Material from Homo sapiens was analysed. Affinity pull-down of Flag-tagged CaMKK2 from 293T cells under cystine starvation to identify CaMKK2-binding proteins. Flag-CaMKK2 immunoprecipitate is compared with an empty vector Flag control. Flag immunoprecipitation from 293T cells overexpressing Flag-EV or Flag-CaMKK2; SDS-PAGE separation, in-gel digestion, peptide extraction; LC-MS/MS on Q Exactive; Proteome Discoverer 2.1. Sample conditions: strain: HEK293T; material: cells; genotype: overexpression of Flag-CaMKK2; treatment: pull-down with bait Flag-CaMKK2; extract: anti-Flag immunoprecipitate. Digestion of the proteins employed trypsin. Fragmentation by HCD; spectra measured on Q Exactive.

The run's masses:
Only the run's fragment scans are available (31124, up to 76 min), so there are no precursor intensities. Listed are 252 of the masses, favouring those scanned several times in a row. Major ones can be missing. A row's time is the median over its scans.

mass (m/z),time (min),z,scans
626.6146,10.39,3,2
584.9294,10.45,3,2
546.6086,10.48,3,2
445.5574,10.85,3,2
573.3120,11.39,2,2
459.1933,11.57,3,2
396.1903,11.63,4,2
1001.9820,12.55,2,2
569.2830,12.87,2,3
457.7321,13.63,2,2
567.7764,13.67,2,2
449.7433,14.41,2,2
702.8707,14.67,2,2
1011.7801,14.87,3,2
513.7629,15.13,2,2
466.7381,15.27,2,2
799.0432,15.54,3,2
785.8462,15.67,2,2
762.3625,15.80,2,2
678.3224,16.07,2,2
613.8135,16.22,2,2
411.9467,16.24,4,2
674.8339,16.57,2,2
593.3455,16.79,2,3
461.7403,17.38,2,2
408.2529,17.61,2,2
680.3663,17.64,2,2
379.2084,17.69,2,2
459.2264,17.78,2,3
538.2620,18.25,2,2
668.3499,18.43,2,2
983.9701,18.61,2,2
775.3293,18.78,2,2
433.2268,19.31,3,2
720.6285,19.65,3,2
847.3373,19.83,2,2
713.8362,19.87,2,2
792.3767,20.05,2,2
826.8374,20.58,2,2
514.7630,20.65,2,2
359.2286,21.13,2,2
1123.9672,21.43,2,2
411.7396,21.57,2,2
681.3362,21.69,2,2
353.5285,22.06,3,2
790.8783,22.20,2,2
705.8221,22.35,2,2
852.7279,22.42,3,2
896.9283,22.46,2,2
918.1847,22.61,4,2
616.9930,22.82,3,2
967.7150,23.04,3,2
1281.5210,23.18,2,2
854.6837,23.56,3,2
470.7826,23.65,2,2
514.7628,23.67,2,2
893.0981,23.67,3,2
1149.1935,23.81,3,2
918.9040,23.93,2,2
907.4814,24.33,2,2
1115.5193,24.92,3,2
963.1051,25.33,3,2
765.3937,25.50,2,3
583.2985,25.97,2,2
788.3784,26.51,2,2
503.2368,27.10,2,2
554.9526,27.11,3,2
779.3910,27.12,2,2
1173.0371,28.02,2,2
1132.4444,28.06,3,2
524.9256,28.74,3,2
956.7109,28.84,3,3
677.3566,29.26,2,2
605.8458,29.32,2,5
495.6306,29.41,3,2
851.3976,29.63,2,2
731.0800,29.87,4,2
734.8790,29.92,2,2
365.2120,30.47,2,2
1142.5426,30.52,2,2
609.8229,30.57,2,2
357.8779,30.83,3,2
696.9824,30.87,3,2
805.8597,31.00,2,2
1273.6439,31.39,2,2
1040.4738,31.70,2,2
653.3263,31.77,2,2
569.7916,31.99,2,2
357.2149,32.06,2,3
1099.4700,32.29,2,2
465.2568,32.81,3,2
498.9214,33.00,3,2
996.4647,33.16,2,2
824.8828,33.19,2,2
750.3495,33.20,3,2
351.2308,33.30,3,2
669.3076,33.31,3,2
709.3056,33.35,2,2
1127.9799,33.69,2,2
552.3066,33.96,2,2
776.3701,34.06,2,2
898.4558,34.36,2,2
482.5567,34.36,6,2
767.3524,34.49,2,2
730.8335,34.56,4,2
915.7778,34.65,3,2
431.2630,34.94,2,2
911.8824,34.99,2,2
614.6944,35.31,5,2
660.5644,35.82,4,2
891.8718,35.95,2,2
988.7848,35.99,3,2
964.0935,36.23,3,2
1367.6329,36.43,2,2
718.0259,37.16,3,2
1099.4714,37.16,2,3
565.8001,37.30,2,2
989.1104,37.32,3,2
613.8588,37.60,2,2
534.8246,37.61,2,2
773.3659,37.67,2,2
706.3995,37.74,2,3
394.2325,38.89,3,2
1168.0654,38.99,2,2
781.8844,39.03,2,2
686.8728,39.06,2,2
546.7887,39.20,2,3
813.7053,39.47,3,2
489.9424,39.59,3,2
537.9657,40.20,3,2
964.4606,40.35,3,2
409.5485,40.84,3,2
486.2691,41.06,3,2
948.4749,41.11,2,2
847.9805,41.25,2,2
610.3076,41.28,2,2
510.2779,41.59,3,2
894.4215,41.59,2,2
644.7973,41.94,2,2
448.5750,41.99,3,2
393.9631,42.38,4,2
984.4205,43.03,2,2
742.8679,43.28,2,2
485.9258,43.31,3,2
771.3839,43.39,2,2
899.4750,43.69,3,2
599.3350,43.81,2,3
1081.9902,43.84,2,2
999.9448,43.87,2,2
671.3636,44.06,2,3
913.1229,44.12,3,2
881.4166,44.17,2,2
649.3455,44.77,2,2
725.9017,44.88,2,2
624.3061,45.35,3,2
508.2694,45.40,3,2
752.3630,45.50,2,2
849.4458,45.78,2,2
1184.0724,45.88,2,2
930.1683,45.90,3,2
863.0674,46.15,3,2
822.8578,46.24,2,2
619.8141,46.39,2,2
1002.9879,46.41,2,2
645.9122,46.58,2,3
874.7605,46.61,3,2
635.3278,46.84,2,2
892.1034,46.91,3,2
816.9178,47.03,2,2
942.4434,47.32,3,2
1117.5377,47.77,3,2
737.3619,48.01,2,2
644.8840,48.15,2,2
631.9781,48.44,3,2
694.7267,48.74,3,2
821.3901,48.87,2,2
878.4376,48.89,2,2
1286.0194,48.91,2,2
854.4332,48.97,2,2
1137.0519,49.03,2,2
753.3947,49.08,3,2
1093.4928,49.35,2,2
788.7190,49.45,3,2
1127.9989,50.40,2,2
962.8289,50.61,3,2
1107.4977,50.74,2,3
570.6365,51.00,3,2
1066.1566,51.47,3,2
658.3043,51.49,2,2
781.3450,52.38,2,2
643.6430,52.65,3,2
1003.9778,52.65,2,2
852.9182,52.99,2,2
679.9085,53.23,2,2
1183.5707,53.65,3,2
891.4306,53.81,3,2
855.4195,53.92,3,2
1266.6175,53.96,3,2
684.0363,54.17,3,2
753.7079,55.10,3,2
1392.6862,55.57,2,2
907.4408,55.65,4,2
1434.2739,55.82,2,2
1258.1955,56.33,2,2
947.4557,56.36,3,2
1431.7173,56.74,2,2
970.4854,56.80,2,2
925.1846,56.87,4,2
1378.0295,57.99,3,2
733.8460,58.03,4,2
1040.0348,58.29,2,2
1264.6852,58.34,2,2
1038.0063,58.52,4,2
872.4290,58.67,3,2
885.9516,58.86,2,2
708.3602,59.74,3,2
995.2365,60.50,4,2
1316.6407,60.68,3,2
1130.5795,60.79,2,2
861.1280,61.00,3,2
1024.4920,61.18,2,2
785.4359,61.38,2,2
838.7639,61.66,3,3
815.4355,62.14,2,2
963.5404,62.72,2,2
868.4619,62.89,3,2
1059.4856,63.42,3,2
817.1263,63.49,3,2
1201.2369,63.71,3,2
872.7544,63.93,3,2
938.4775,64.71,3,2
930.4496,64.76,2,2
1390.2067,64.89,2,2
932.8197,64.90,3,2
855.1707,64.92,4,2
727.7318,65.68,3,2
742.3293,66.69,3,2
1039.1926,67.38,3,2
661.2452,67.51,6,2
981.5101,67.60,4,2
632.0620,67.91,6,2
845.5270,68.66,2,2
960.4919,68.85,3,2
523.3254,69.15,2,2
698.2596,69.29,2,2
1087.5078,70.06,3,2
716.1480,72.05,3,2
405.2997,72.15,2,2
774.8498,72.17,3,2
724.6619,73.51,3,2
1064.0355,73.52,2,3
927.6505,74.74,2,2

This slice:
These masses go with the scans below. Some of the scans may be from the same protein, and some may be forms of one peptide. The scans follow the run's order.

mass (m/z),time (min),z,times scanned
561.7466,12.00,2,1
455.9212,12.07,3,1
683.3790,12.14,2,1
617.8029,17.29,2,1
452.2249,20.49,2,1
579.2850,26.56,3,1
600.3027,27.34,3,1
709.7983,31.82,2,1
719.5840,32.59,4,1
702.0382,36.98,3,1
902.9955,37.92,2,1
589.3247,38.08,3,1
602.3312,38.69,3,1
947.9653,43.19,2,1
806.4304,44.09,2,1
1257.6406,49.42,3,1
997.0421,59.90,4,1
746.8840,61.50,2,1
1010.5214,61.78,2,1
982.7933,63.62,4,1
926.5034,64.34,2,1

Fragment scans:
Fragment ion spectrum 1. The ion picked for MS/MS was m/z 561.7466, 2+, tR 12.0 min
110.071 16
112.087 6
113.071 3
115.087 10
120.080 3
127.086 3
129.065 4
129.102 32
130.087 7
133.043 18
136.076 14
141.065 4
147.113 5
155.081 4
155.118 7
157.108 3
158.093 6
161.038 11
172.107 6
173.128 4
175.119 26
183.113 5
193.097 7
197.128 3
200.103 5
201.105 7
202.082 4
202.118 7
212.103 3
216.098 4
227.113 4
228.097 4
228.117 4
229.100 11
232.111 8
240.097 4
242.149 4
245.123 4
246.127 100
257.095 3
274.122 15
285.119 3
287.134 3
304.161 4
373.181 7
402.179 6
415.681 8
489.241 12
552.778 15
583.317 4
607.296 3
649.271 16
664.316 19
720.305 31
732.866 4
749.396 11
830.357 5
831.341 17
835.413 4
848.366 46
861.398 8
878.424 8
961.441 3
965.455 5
Identified fragments: 175.119 (y1) | 304.161 (y2) | 489.241 (y4) | 245.123 (y4 2+) | 649.271 (y5) | 720.305 (y6) | 848.366 (y7) | 961.441 (y8) | 274.122 (b2) | 402.179 (b3) | 157.108 (y1-H2O) | 158.093 (y1-NH3) | 287.134 (y2-NH3) | 830.357 (y7-H2O) | 831.341 (y7-NH3) | 415.681 (y7-H2O 2+) | 133.043 (a1) | 246.127 (a2) | 172.107 (internal-QA-CO) | 200.103 (internal-QA) | 242.149 (internal-IQ) | 112.087 (imm. R-NH3)
Match: C[+57.0215]IQAC[+57.0215]GQER with an M+1 precursor (fairly confident)

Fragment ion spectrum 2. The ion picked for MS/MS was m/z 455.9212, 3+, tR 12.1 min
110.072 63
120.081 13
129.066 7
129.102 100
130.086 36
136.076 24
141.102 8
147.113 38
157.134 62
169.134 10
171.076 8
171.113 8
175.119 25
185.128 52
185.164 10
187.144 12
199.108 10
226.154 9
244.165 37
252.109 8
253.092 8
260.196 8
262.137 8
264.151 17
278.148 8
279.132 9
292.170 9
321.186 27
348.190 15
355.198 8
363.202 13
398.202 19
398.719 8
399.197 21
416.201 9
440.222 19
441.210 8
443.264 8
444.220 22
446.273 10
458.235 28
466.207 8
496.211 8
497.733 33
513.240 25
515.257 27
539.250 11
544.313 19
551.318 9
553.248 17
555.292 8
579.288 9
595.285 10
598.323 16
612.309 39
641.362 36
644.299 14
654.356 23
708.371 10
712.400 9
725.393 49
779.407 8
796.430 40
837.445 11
Identified fragments: 147.113 (y1) | 244.165 (y2) | 443.264 (y4) | 544.313 (y5) | 641.362 (y6) | 321.186 (y6 2+) | 712.400 (y7) | 458.235 (b4) | 555.292 (b5) | 278.148 (b5 2+) | 654.356 (b6) | 725.393 (b7) | 363.202 (b7 2+) | 129.102 (y1-H2O) | 130.086 (y1-NH3) | 226.154 (y2-H2O) | 355.198 (y3-NH3) | 348.190 (y7-NH3 2+) | 120.081 (b2-H2O 2+) | 440.222 (b4-H2O) | 441.210 (b4-NH3) | 708.371 (b7-NH3) | 398.202 (internal-NSPV)
Match: KQNSPVAPTAQPK (confident)

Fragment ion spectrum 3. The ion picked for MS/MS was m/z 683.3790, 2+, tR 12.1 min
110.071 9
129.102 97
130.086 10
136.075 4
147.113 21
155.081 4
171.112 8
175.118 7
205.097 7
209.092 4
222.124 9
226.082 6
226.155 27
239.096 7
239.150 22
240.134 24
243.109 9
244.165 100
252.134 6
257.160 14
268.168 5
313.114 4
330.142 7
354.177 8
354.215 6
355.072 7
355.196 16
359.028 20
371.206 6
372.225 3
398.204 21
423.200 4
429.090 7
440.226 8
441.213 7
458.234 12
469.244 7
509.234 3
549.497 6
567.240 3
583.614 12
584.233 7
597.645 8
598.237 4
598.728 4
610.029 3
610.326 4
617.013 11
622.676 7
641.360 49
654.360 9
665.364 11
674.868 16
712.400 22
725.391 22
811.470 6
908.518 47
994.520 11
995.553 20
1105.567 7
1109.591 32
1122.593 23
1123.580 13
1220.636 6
Same neutral mass as scan 2, at another charge and at about the same time. Shared peaks include that scan's b4, b6, b7, y1, y2, y6 and y7.
Identified fragments: 147.113 (y1) | 244.165 (y2) | 372.225 (y3) | 641.360 (y6) | 712.400 (y7) | 811.470 (y8) | 908.518 (y9) | 995.553 (y10) | 1109.591 (y11) | 257.160 (b2) | 371.206 (b3) | 458.234 (b4) | 654.360 (b6) | 725.391 (b7) | 994.520 (b10) | 1122.593 (b11) | 610.326 (b12 2+) | 129.102 (y1-H2O) | 130.086 (y1-NH3) | 226.155 (y2-H2O) | 354.215 (y3-H2O) | 355.196 (y3-NH3) | 1220.636 (y12-NH3) | 239.150 (b2-H2O) | 240.134 (b2-NH3) | 354.177 (b3-NH3) | 440.226 (b4-H2O) | 441.213 (b4-NH3) | 1105.567 (b11-NH3) | 674.868 (prec-NH3 2+) | 171.112 (internal-VA) | 243.109 (internal-QN) | 268.168 (internal-PVA) | 330.142 (internal-QNS) | 398.204 (internal-NSPV)
Match: KQNSPVAPTAQPK (confident)

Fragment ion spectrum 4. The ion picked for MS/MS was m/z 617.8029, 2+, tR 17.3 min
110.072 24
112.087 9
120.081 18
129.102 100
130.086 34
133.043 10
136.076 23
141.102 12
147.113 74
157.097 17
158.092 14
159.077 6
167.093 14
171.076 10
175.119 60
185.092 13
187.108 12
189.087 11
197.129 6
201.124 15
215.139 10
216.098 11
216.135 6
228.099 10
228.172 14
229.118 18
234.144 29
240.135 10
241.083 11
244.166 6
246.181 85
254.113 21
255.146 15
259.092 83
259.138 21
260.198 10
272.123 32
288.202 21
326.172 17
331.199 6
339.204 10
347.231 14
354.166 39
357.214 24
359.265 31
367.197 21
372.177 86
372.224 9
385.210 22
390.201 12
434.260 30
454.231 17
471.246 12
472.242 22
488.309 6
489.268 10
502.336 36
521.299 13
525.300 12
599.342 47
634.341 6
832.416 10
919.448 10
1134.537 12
Identified fragments: -
Match: unknown

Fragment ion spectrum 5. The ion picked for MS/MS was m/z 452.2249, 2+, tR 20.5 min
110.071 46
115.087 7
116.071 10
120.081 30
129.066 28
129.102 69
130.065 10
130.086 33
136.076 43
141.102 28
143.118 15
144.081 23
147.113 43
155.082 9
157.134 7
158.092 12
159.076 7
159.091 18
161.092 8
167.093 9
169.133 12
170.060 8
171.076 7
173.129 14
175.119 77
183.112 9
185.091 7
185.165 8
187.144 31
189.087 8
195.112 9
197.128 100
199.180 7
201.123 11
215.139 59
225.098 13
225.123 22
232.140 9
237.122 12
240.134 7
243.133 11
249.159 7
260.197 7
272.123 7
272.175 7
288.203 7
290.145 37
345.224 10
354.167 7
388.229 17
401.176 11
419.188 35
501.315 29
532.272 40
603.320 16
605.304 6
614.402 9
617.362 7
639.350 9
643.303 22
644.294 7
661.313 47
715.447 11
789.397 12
Identified fragments: 175.119 (y1) | 290.145 (y2) | 419.188 (y3) | 532.272 (y4) | 661.313 (y5) | 243.133 (b2) | 158.092 (y1-NH3) | 401.176 (y3-H2O) | 643.303 (y5-H2O) | 644.294 (y5-NH3) | 225.123 (b2-H2O) | 354.167 (b3-H2O) | 215.139 (a2)
Match: ELELEDR (confident)

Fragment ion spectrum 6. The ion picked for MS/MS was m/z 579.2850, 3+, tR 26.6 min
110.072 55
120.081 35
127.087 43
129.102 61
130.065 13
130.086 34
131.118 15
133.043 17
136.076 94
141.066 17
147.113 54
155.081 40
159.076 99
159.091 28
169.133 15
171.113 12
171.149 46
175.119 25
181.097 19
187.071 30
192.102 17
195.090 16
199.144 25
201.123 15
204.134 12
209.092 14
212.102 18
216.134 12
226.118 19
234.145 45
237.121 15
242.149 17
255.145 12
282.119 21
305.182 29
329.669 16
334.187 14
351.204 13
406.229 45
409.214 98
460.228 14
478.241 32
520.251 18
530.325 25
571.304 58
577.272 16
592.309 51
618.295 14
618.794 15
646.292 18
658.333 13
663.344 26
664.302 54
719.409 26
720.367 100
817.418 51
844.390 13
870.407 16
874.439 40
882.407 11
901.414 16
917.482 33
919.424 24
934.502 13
Identified fragments: 147.113 (y1) | 234.145 (y2) | 305.182 (y3) | 406.229 (y4) | 592.309 (y5) | 663.344 (y6) | 720.367 (y7) | 817.418 (y8) | 409.214 (y8 2+) | 874.439 (y9) | 187.071 (b2) | 520.251 (b5) | 577.272 (b6) | 664.302 (b7) | 919.424 (b10) | 129.102 (y1-H2O) | 130.086 (y1-NH3) | 216.134 (y2-H2O) | 646.292 (b7-H2O) | 844.390 (b9-H2O) | 901.414 (b10-H2O) | 159.076 (a2) | 127.087 (internal-GP-CO) | 155.081 (internal-GP) | 212.102 (internal-GPG) | 226.118 (internal-PGA) | 282.119 (internal-HGS) | 334.187 (internal-PVH) | 478.241 (internal-PVHGS) | 110.072 (imm. H) | 159.091 (imm. W)
Match: DAPVHGSPTGPGAWTASK (confident)

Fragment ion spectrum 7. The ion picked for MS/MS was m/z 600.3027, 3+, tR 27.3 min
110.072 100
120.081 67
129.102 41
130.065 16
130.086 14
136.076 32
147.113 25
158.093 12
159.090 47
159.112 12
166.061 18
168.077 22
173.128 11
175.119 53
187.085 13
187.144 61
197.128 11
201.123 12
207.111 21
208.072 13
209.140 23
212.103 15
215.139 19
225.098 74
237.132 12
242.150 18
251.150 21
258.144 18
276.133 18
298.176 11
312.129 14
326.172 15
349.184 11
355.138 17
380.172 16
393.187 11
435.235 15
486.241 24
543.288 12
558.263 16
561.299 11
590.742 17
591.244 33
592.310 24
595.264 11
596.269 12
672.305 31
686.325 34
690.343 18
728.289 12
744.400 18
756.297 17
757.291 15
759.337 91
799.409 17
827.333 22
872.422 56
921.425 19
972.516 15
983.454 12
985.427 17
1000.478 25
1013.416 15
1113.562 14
Identified fragments: 175.119 (y1) | 349.184 (y3) | 486.241 (y4) | 672.305 (y6) | 759.337 (y7) | 380.172 (y7 2+) | 872.422 (y8) | 1000.478 (y9) | 1113.562 (y10) | 225.098 (b2) | 312.129 (b3) | 558.263 (b5) | 686.325 (b6) | 799.409 (b7) | 158.093 (y1-NH3) | 983.454 (y9-NH3) | 393.187 (b4-H2O) | 173.128 (internal-IS-CO) | 201.123 (internal-IS) | 242.150 (internal-QL) | 258.144 (internal-ISG) | 276.133 (internal-FQ) | 110.072 (imm. H) | 120.081 (imm. F)
Match: SHSVFQLQISGEHSSR (confident)

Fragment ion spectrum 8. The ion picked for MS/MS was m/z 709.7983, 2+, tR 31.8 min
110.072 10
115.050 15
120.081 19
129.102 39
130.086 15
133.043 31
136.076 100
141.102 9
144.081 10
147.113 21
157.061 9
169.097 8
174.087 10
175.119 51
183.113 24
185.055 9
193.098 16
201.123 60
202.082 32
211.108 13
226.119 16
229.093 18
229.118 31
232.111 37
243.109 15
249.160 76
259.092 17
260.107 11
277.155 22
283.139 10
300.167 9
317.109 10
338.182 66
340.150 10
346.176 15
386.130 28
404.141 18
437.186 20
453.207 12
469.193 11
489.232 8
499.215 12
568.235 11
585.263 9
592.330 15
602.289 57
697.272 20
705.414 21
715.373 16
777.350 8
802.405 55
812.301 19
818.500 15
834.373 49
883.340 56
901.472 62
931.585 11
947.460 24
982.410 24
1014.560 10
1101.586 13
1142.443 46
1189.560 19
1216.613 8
Identified fragments: 175.119 (y1) | 338.182 (y2) | 453.207 (y3) | 568.235 (y4) | 697.272 (y5) | 812.301 (y6) | 883.340 (y7) | 982.410 (y8) | 1142.443 (y9) | 277.155 (b2) | 437.186 (b3) | 249.160 (a2) | 133.043 (imm. C(cam)) | 136.076 (imm. Y)
Match: YIC[+57.0215]VADEDDYR (confident)

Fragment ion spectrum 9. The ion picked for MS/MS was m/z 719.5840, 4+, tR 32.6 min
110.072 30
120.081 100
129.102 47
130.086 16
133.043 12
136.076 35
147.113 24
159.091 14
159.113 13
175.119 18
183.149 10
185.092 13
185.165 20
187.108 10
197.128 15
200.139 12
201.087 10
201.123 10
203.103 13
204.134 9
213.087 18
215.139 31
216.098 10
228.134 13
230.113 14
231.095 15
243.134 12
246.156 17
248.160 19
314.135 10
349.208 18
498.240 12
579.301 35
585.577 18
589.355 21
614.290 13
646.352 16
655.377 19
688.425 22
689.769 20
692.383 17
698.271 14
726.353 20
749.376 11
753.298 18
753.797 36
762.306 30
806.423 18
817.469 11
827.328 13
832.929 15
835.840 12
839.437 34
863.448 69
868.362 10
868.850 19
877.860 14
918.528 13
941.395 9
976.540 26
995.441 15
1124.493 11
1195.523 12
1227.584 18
Identified fragments: 147.113 (y1) | 248.160 (y2) | 349.208 (y3) | 579.301 (y5) | 692.383 (y6) | 806.423 (y7) | 863.448 (y8) | 976.540 (y9) | 698.271 (b11 2+) | 762.306 (b12 2+) | 835.840 (b13 2+) | 129.102 (y1-H2O) | 130.086 (y1-NH3) | 689.769 (b11-NH3 2+) | 753.298 (b12-H2O 2+) | 753.797 (b12-NH3 2+) | 827.328 (b13-NH3 2+) | 877.860 (b14-NH3 2+) | 941.395 (b15-H2O 2+) | 185.092 (internal-TT-H2O) | 197.128 (internal-IT-H2O) | 200.139 (internal-LN-CO) | 203.103 (internal-TT) | 213.087 (internal-TE-H2O) | 215.139 (internal-IT) | 228.134 (internal-LN) | 230.113 (internal-TQ) | 231.095 (internal-TE) | 110.072 (imm. H) | 120.081 (imm. F) | 133.043 (imm. C(cam))
Match: QQHEM[+15.9949]C[+57.0215]LNHSNQFTQLGNITETTK (fairly confident)
Apparently also in the isolation window: LVDC[+57.0215]IIEVHDAR (2+, m/z 720.37): 175.119 (y1) | 246.156 (y2) | 498.240 (y4) | 726.353 (y6) | 839.437 (y7) | 1227.584 (y10)

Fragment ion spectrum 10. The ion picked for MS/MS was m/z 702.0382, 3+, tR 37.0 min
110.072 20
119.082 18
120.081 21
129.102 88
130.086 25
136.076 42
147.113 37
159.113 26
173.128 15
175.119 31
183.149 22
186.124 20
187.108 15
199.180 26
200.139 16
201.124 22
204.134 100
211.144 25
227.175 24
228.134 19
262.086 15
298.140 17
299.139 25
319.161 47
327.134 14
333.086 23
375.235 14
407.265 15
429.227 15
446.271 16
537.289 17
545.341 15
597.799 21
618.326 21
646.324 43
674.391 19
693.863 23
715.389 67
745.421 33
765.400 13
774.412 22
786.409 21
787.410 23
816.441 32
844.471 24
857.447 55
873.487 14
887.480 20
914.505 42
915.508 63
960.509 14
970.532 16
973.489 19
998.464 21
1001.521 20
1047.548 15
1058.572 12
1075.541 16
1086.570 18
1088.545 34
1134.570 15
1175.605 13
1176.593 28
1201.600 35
Identified fragments: 175.119 (y1) | 375.235 (y3) | 446.271 (y4) | 545.341 (y5) | 745.421 (y7) | 873.487 (y8) | 960.509 (y9) | 1047.548 (y10) | 1134.570 (y11) | 786.409 (b7) | 857.447 (b8) | 429.227 (b8 2+) | 970.532 (b9)
Match: RLQTSEAALSSSQAEVASLR (confident)

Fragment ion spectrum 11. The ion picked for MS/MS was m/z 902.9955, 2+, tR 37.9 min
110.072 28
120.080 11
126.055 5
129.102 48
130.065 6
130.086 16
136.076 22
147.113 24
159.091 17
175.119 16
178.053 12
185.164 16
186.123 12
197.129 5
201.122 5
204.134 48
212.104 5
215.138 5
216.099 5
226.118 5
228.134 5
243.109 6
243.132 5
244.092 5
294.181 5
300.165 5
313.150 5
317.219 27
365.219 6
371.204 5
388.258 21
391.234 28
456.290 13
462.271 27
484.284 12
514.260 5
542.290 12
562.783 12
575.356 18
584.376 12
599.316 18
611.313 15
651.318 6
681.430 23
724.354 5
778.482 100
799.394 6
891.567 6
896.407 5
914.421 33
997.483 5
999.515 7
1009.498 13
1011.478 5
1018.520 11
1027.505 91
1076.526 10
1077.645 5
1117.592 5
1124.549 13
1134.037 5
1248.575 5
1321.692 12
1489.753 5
Identified fragments: 147.113 (y1) | 204.134 (y2) | 317.219 (y3) | 388.258 (y4) | 584.376 (y6) | 681.430 (y7) | 778.482 (y8) | 891.567 (y9) | 1321.692 (y13) | 186.123 (b2) | 300.165 (b3) | 371.204 (b4) | 484.284 (b5) | 599.316 (b6) | 799.394 (b8) | 914.421 (b9) | 1027.505 (b10) | 514.260 (b10 2+) | 1124.549 (b11) | 562.783 (b11 2+) | 611.313 (b12 2+) | 129.102 (y1-H2O) | 130.086 (y1-NH3) | 896.407 (b9-H2O) | 1009.498 (b10-H2O) | 651.318 (b13-NH3 2+) | 456.290 (a5) | 999.515 (a10) | 197.129 (internal-PV) | 243.109 (internal-GNA) | 294.181 (internal-PPV) | 365.219 (internal-PPVA) | 391.234 (internal-PPPV) | 462.271 (internal-PPPVA) | 575.356 (internal-PPPVAI)
Match: KGNAIDEADIPPPVAIGK (confident)

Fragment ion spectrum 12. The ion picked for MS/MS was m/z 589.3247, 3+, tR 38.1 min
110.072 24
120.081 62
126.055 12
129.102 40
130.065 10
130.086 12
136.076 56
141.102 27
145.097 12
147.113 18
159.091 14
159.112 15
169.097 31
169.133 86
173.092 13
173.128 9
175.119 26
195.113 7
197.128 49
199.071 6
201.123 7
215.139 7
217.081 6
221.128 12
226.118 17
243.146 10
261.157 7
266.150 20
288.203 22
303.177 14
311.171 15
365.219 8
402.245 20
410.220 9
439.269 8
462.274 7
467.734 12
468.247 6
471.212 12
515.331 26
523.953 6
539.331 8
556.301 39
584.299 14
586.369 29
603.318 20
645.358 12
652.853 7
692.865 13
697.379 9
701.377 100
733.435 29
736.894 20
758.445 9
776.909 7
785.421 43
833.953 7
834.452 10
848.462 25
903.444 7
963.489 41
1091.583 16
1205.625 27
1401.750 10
Identified fragments: 175.119 (y1) | 303.177 (y2) | 402.245 (y3) | 515.331 (y4) | 586.369 (y5) | 733.435 (y6) | 848.462 (y7) | 963.489 (y8) | 1091.583 (y9) | 1205.625 (y10) | 603.318 (y10 2+) | 652.853 (y11 2+) | 1401.750 (y12) | 701.377 (y12 2+) | 736.894 (y13 2+) | 785.421 (y14 2+) | 523.953 (y14 3+) | 833.953 (y15 2+) | 556.301 (y15 3+) | 197.128 (b2) | 365.219 (b4) | 462.274 (b5) | 692.865 (y12-NH3 2+) | 776.909 (y14-NH3 2+) | 169.133 (a2) | 141.102 (internal-PA-CO) | 169.097 (internal-PA) | 195.113 (internal-PP) | 243.146 (internal-NK) | 266.150 (internal-PPA) | 311.171 (internal-PVN) | 439.269 (internal-PVNK) | 120.081 (imm. F) | 834.452 (y15 2+ 13C)
Match: VPPAPVNKDDFALVQR (confident)

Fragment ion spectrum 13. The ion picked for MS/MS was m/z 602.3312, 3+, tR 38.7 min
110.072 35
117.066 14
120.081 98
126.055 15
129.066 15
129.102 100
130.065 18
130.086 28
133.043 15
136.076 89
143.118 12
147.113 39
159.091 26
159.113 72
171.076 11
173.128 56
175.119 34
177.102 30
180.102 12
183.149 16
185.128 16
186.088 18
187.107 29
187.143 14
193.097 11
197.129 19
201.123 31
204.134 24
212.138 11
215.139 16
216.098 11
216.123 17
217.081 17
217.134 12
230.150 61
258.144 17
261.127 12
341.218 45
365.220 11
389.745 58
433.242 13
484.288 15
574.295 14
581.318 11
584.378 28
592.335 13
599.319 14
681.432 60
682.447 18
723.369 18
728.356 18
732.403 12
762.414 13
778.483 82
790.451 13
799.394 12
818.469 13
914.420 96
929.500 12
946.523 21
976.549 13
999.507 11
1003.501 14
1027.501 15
The same neutral mass as scan 11, at another charge. Shared peaks include scan 11's b8, b9, b10, y1, y2, y6, y7 and y8.
Identified fragments: 147.113 (y1) | 204.134 (y2) | 159.113 (y3 2+) | 584.378 (y6) | 681.432 (y7) | 341.218 (y7 2+) | 778.483 (y8) | 389.745 (y8 2+) | 484.288 (b5) | 599.319 (b6) | 728.356 (b7) | 799.394 (b8) | 914.420 (b9) | 1027.501 (b10) | 129.102 (y1-H2O) | 130.086 (y1-NH3) | 187.107 (y2-NH3) | 177.102 (b4-H2O 2+) | 999.507 (a10) | 365.220 (internal-PPVA)
Match: KGNAIDEADIPPPVAIGK (confident)

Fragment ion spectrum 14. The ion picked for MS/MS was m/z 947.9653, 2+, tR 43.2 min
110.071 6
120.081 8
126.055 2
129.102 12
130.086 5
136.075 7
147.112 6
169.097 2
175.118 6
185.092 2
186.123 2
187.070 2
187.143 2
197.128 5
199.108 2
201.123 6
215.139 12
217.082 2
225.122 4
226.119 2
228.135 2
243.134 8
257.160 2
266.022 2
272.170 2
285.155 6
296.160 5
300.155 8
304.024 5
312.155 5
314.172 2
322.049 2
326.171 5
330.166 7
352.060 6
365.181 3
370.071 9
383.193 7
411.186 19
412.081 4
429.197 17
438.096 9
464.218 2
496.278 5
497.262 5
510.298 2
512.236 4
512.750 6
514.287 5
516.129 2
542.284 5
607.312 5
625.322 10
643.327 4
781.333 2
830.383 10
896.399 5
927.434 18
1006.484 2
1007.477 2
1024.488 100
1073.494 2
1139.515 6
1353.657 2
Identified fragments: 147.112 (y1) | 830.383 (y8) | 927.434 (y9) | 464.218 (y9 2+) | 1024.488 (y10) | 512.750 (y10 2+) | 1139.515 (y11) | 1353.657 (y13) | 243.134 (b2) | 314.172 (b3) | 429.197 (b4) | 542.284 (b5) | 643.327 (b6) | 129.102 (y1-H2O) | 130.086 (y1-NH3) | 1006.484 (y10-H2O) | 225.122 (b2-H2O) | 296.160 (b3-H2O) | 411.186 (b4-H2O) | 625.322 (b6-H2O) | 215.139 (a2) | 514.287 (a5) | 187.070 (internal-AD) | 226.119 (internal-AGP) | 300.155 (internal-LAD) | 312.155 (internal-DIT-H2O) | 326.171 (internal-LDP) | 330.166 (internal-DIT)
Match: ELADITLDPPPNC[+57.0215]SAGPK (confident)

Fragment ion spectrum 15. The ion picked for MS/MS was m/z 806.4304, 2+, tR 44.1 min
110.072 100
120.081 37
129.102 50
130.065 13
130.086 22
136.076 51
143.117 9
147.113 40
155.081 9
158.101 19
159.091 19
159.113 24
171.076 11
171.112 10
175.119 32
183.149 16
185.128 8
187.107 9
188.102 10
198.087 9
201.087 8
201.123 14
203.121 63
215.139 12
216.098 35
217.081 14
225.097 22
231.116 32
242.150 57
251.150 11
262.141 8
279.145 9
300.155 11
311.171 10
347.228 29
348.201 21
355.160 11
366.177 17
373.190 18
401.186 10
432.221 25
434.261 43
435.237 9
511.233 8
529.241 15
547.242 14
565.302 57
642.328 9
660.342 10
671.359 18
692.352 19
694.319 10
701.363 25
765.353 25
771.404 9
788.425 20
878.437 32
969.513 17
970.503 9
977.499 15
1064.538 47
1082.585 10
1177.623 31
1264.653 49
Identified fragments: 175.119 (y1) | 432.221 (y3) | 547.242 (y4) | 694.319 (y5) | 765.353 (y6) | 878.437 (y7) | 977.499 (y8) | 1064.538 (y9) | 1177.623 (y10) | 1264.653 (y11) | 701.363 (y12 2+) | 348.201 (b3) | 435.237 (b4) | 529.241 (y4-H2O) | 692.352 (y12-H2O 2+) | 183.149 (a2) | 110.072 (imm. H) | 120.081 (imm. F)
Match: PLHSLSVLAFDQER (confident)

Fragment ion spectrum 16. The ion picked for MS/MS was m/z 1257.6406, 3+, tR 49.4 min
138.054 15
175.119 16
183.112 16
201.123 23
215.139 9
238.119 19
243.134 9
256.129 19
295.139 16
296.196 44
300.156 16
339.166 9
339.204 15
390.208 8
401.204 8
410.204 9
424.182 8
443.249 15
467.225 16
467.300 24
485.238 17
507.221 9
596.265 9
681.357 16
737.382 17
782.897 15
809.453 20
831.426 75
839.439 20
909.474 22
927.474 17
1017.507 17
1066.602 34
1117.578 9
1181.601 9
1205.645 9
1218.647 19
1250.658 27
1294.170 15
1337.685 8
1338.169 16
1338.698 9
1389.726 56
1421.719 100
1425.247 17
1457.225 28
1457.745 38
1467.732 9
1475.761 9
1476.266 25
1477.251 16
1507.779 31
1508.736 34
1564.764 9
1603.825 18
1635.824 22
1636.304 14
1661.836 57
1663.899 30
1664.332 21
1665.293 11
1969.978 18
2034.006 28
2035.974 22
Identified fragments: 175.119 (y1) | 390.208 (y3) | 1066.602 (y10) | 1467.732 (y14) | 1564.764 (y15) | 782.897 (y15 2+) | 1661.836 (y16) | 831.426 (y16 2+) | 2034.006 (y19) | 1017.507 (y19 2+) | 1250.658 (y24 2+) | 1294.170 (y25 2+) | 1337.685 (y26 2+) | 1421.719 (y28 2+) | 1457.225 (y29 2+) | 1507.779 (y30 2+) | 201.123 (b2) | 443.249 (b4) | 927.474 (b10) | 1969.978 (y19-CH4SO) | 1218.647 (y24-CH4SO 2+) | 1389.726 (y28-CH4SO 2+) | 1425.247 (y29-CH4SO 2+) | 1475.761 (y30-CH4SO 2+) | 183.112 (b2-H2O) | 296.196 (b3-H2O) | 737.382 (b8-H2O) | 909.474 (b10-H2O) | 215.139 (internal-TL) | 238.119 (internal-PSA-H2O) | 243.134 (internal-LE) | 256.129 (internal-PSA) | 300.156 (internal-LEG) | 339.166 (internal-SPGP) | 339.204 (internal-PGLA) | 401.204 (internal-TLEG) | 467.300 (internal-PGLAK) | 1476.266 (y30-CH4SO 2+ 13C)
Match: VTLEGPSATAPASSPGLAKPQM[+15.9949]PPGPC[+57.0215]SPGPLAQLQSR with an M+2 precursor (fairly confident)

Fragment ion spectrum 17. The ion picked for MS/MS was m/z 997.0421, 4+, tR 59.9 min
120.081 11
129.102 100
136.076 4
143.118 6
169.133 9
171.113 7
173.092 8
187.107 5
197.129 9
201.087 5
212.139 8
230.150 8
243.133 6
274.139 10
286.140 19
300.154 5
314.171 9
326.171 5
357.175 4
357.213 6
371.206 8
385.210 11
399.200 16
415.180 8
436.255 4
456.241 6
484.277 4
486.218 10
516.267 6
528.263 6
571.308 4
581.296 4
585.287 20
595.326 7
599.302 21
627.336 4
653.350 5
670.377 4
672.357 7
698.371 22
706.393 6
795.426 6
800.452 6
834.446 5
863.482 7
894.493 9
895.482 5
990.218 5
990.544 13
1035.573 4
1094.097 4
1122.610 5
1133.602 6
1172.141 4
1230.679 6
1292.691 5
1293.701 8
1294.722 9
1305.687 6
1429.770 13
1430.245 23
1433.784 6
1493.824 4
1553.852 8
Identified fragments: 171.113 (b2) | 286.140 (b3) | 385.210 (b4) | 456.241 (b5) | 585.287 (b6) | 698.371 (b7) | 795.426 (b8) | 894.493 (b9) | 1292.691 (b13) | 129.102 (y1-H2O) | 143.118 (a2) | 357.213 (a4) | 670.377 (a7) | 300.154 (internal-VAE) | 314.171 (internal-VDV) | 399.200 (internal-PPGF) | 415.180 (internal-DVAE) | 436.255 (internal-PPIQ) | 595.326 (internal-PVPPGF) | 120.081 (imm. F) | 1293.701 (b13 13C)
Match: AVDVAELPVPPGFPPIQGLEATK[+57.0215]PTQQSLVGVLETAMK (doubtful) or AVDVAELPVPPGFPPIQGLE[+57.0215]ATKPTQQSLVGVLETAMK (doubtful) or AVDVAELPVPPGFPPIQGLEATKPTQQSLVGVLE[+57.0215]TAMK (doubtful) or AVDVAELPVPPGFPPIQGLEATKPTQQSLVGVLETAM[+57.0215]K (doubtful)

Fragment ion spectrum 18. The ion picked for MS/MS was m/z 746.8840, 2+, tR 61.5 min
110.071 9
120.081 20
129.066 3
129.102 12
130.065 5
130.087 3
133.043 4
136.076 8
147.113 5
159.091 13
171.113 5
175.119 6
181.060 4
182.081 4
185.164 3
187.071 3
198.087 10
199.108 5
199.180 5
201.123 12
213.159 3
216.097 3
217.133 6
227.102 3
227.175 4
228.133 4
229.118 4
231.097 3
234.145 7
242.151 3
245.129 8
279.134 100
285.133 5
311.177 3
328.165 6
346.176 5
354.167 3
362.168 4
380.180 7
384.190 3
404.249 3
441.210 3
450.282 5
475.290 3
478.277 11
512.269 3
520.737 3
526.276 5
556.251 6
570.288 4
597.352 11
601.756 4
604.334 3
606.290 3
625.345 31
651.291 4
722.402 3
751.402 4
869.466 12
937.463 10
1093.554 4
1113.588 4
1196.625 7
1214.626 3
Identified fragments: 182.081 (y1) | 279.134 (y2) | 380.180 (y3) | 228.133 (b3) | 478.277 (b5) | 625.345 (b6) | 722.402 (b7) | 869.466 (b8) | 1113.588 (b10) | 1214.626 (b11) | 362.168 (y3-H2O) | 606.290 (y5-H2O) | 1196.625 (b11-H2O) | 129.102 (a2) | 450.282 (a5) | 597.352 (a6) | 129.066 (internal-GA) | 171.113 (internal-TP-CO) | 199.108 (internal-TP) | 217.133 (internal-FP-CO) | 242.151 (internal-GAI) | 245.129 (internal-FP) | 285.133 (internal-HF) | 328.165 (internal-PFT-H2O) | 346.176 (internal-PFT) | 110.071 (imm. H) | 120.081 (imm. F) | 136.076 (imm. Y)
Match: VGAIHFPFPFTPY (confident)

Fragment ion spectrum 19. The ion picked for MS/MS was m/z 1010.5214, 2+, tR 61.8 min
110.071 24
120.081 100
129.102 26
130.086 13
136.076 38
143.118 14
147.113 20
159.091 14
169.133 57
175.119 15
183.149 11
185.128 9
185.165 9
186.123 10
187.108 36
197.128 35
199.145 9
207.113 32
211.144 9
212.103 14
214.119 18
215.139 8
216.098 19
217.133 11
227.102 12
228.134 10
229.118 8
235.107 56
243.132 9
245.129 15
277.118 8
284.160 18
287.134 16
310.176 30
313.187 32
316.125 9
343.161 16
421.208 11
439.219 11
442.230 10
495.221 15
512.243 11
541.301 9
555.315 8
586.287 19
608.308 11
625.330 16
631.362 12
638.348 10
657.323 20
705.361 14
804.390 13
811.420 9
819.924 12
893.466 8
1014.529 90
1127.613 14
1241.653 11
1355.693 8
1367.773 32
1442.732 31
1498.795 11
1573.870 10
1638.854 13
Identified fragments: 147.113 (y1) | 310.176 (y2) | 439.219 (y3) | 586.287 (y4) | 657.323 (y5) | 804.390 (y6) | 1014.529 (y8) | 1127.613 (y9) | 1241.653 (y10) | 1355.693 (y11) | 1442.732 (y12) | 1638.854 (y14) | 819.924 (y14 2+) | 893.466 (y15 2+) | 235.107 (b2) | 129.102 (y1-H2O) | 130.086 (y1-NH3) | 421.208 (y3-H2O) | 811.420 (y14-NH3 2+) | 207.113 (a2) | 169.133 (internal-PV-CO) | 183.149 (internal-LP-CO) | 187.108 (internal-VS) | 197.128 (internal-PV) | 211.144 (internal-LP) | 217.133 (internal-FP-CO) | 228.134 (internal-NL) | 245.129 (internal-FP) | 277.118 (internal-FE) | 284.160 (internal-PVS) | 316.125 (internal-SNN) | 495.221 (internal-FAFE) | 512.243 (internal-PVSNN) | 625.330 (internal-PVSNNL) | 705.361 (internal-PLFAFE) | 120.081 (imm. F) | 136.076 (imm. Y)
Match: YAFPVSNNLPLFAFEYK (fairly confident)

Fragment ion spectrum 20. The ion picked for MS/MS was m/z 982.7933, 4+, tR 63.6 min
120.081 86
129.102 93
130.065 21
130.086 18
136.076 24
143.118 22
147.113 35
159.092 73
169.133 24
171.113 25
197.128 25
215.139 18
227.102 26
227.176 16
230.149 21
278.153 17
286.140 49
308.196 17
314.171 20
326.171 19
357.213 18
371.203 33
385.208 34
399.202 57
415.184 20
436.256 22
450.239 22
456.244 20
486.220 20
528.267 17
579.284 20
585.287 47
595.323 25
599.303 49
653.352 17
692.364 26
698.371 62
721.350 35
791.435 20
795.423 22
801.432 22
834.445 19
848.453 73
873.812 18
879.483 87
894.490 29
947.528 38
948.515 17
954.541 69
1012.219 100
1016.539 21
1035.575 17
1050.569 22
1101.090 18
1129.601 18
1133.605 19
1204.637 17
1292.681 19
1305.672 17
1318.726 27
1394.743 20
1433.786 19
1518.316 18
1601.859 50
Identified fragments: 147.113 (y1) | 278.153 (y2) | 450.239 (y4) | 579.284 (y5) | 692.364 (y6) | 791.435 (y7) | 848.453 (y8) | 947.528 (y9) | 1601.859 (y15) | 801.432 (y15 2+) | 1101.090 (y21 2+) | 1318.726 (y25 2+) | 879.483 (y25 3+) | 1012.219 (y29 3+) | 171.113 (b2) | 286.140 (b3) | 385.208 (b4) | 456.244 (b5) | 585.287 (b6) | 698.371 (b7) | 795.423 (b8) | 894.490 (b9) | 1292.681 (b13) | 129.102 (y1-H2O) | 130.086 (y1-NH3) | 143.118 (a2) | 357.213 (a4) | 169.133 (internal-PV-CO) | 197.128 (internal-PV) | 230.149 (internal-TK) | 308.196 (internal-PPI) | 314.171 (internal-VDV) | 399.202 (internal-PPGF) | 415.184 (internal-DVAE) | 436.256 (internal-PPIQ) | 595.323 (internal-PVPPGF) | 120.081 (imm. F)
Match: AVDVAELPVPPGFPPIQGLEATKPTQQSLVGVLETAMK (fairly confident)

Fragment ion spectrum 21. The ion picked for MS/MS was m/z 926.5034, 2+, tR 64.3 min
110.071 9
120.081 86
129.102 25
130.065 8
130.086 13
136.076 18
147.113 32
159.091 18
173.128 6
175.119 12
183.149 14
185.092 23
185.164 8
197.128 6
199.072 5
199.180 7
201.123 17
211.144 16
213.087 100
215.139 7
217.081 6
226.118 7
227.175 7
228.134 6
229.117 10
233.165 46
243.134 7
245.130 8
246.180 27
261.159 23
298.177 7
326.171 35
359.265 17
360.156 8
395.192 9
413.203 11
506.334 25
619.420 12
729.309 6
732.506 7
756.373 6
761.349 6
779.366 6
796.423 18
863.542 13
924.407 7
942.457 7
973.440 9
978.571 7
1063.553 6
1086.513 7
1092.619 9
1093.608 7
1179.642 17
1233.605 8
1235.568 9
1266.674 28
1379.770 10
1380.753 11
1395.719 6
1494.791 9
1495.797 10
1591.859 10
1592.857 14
Identified fragments: 147.113 (y1) | 246.180 (y2) | 359.265 (y3) | 506.334 (y4) | 619.420 (y5) | 732.506 (y6) | 863.542 (y7) | 978.571 (y8) | 1092.619 (y9) | 1179.642 (y10) | 1266.674 (y11) | 1379.770 (y12) | 1494.791 (y13) | 1591.859 (y14) | 796.423 (y14 2+) | 261.159 (b2) | 129.102 (y1-H2O) | 130.086 (y1-NH3) | 233.165 (a2) | 173.128 (internal-LS-CO) | 185.092 (internal-PD-CO) | 199.180 (internal-LL-CO) | 201.123 (internal-LS) | 213.087 (internal-PD) | 227.175 (internal-LL) | 229.117 (internal-DL) | 245.130 (internal-FP) | 326.171 (internal-PDL) | 360.156 (internal-FPD) | 413.203 (internal-PDLS) | 120.081 (imm. F) | 1495.797 (y13 13C) | 1592.857 (y14 13C)
Match: IFPDLSSNDMLLFIVK (confident)

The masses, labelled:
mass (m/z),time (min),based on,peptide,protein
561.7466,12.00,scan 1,C[+57.0215]IQAC[+57.0215]GQER with an M+1 precursor,DDX11L8 (or a close relative)
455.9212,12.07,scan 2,KQNSPVAPTAQPK,CC2D1A
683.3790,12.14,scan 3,KQNSPVAPTAQPK,CC2D1A
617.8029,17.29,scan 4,unlabelled,-
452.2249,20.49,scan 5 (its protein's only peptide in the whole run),ELELEDR,MICAL3 (rests on one peptide)
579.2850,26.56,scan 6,DAPVHGSPTGPGAWTASK,PDCD2L
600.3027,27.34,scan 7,SHSVFQLQISGEHSSR,KIFC1
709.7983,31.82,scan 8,YIC[+57.0215]VADEDDYR,PDCD2L
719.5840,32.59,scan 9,QQHEM[+15.9949]C[+57.0215]LNHSNQFTQLGNITETTK,CC2D1A
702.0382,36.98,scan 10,RLQTSEAALSSSQAEVASLR,KIFC1
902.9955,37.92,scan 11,KGNAIDEADIPPPVAIGK,CC2D1A
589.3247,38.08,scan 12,VPPAPVNKDDFALVQR,CC2D1A
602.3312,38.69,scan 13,KGNAIDEADIPPPVAIGK,CC2D1A
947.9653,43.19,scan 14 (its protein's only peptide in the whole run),ELADITLDPPPNC[+57.0215]SAGPK,UBE2E1 (rests on one peptide)
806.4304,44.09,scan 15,PLHSLSVLAFDQER,CC2D1A
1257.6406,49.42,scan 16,VTLEGPSATAPASSPGLAKPQM[+15.9949]PPGPC[+57.0215]SPGPLAQLQSR with an M+2 precursor,CC2D1A
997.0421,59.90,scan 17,AVDVAELPVPPGFPPIQGLEATK[+57.0215]PTQQSLVGVLETAMK (only a guess),"CC2D1A, if the peptide is right"
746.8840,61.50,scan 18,VGAIHFPFPFTPY,DDX11L8 (or a close relative)
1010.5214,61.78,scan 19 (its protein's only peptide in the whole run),YAFPVSNNLPLFAFEYK,MTMR2 (rests on one peptide)
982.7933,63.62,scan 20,AVDVAELPVPPGFPPIQGLEATKPTQQSLVGVLETAMK,CC2D1A
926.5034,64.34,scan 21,IFPDLSSNDMLLFIVK,CC2D1A

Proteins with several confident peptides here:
- Scans 1 and 18: 2 peptides of Putative ATP-dependent DNA helicase DDX11-like protein 8 (DDX11L8, A8MPP1). These scans cover residues 8-20 and 756-764 of its 907 residues. Each could also come from a close relative.
- Scans 2, 3, 9, 11, 12, 13, 15, 16, 20 and 21: 8 peptides of Coiled-coil and C2 domain-containing protein 1A (CC2D1A, Q6P1N0). These scans cover residues 182-199, 226-263, 397-434, 452-464, 548-563, 585-608, 648-663 and 844-857 of its 951 residues. Scan 17 may belong here too.
- Scans 6 and 8: 2 peptides of Programmed cell death protein 2-like (PDCD2L, Q9BRP1). These scans cover residues 14-31 and 189-199 of its 358 residues.
- Scans 7 and 10: 2 peptides of Kinesin-like protein KIFC1 (KIFC1, Q9BW19). These scans cover residues 254-273 and 538-553 of its 673 residues.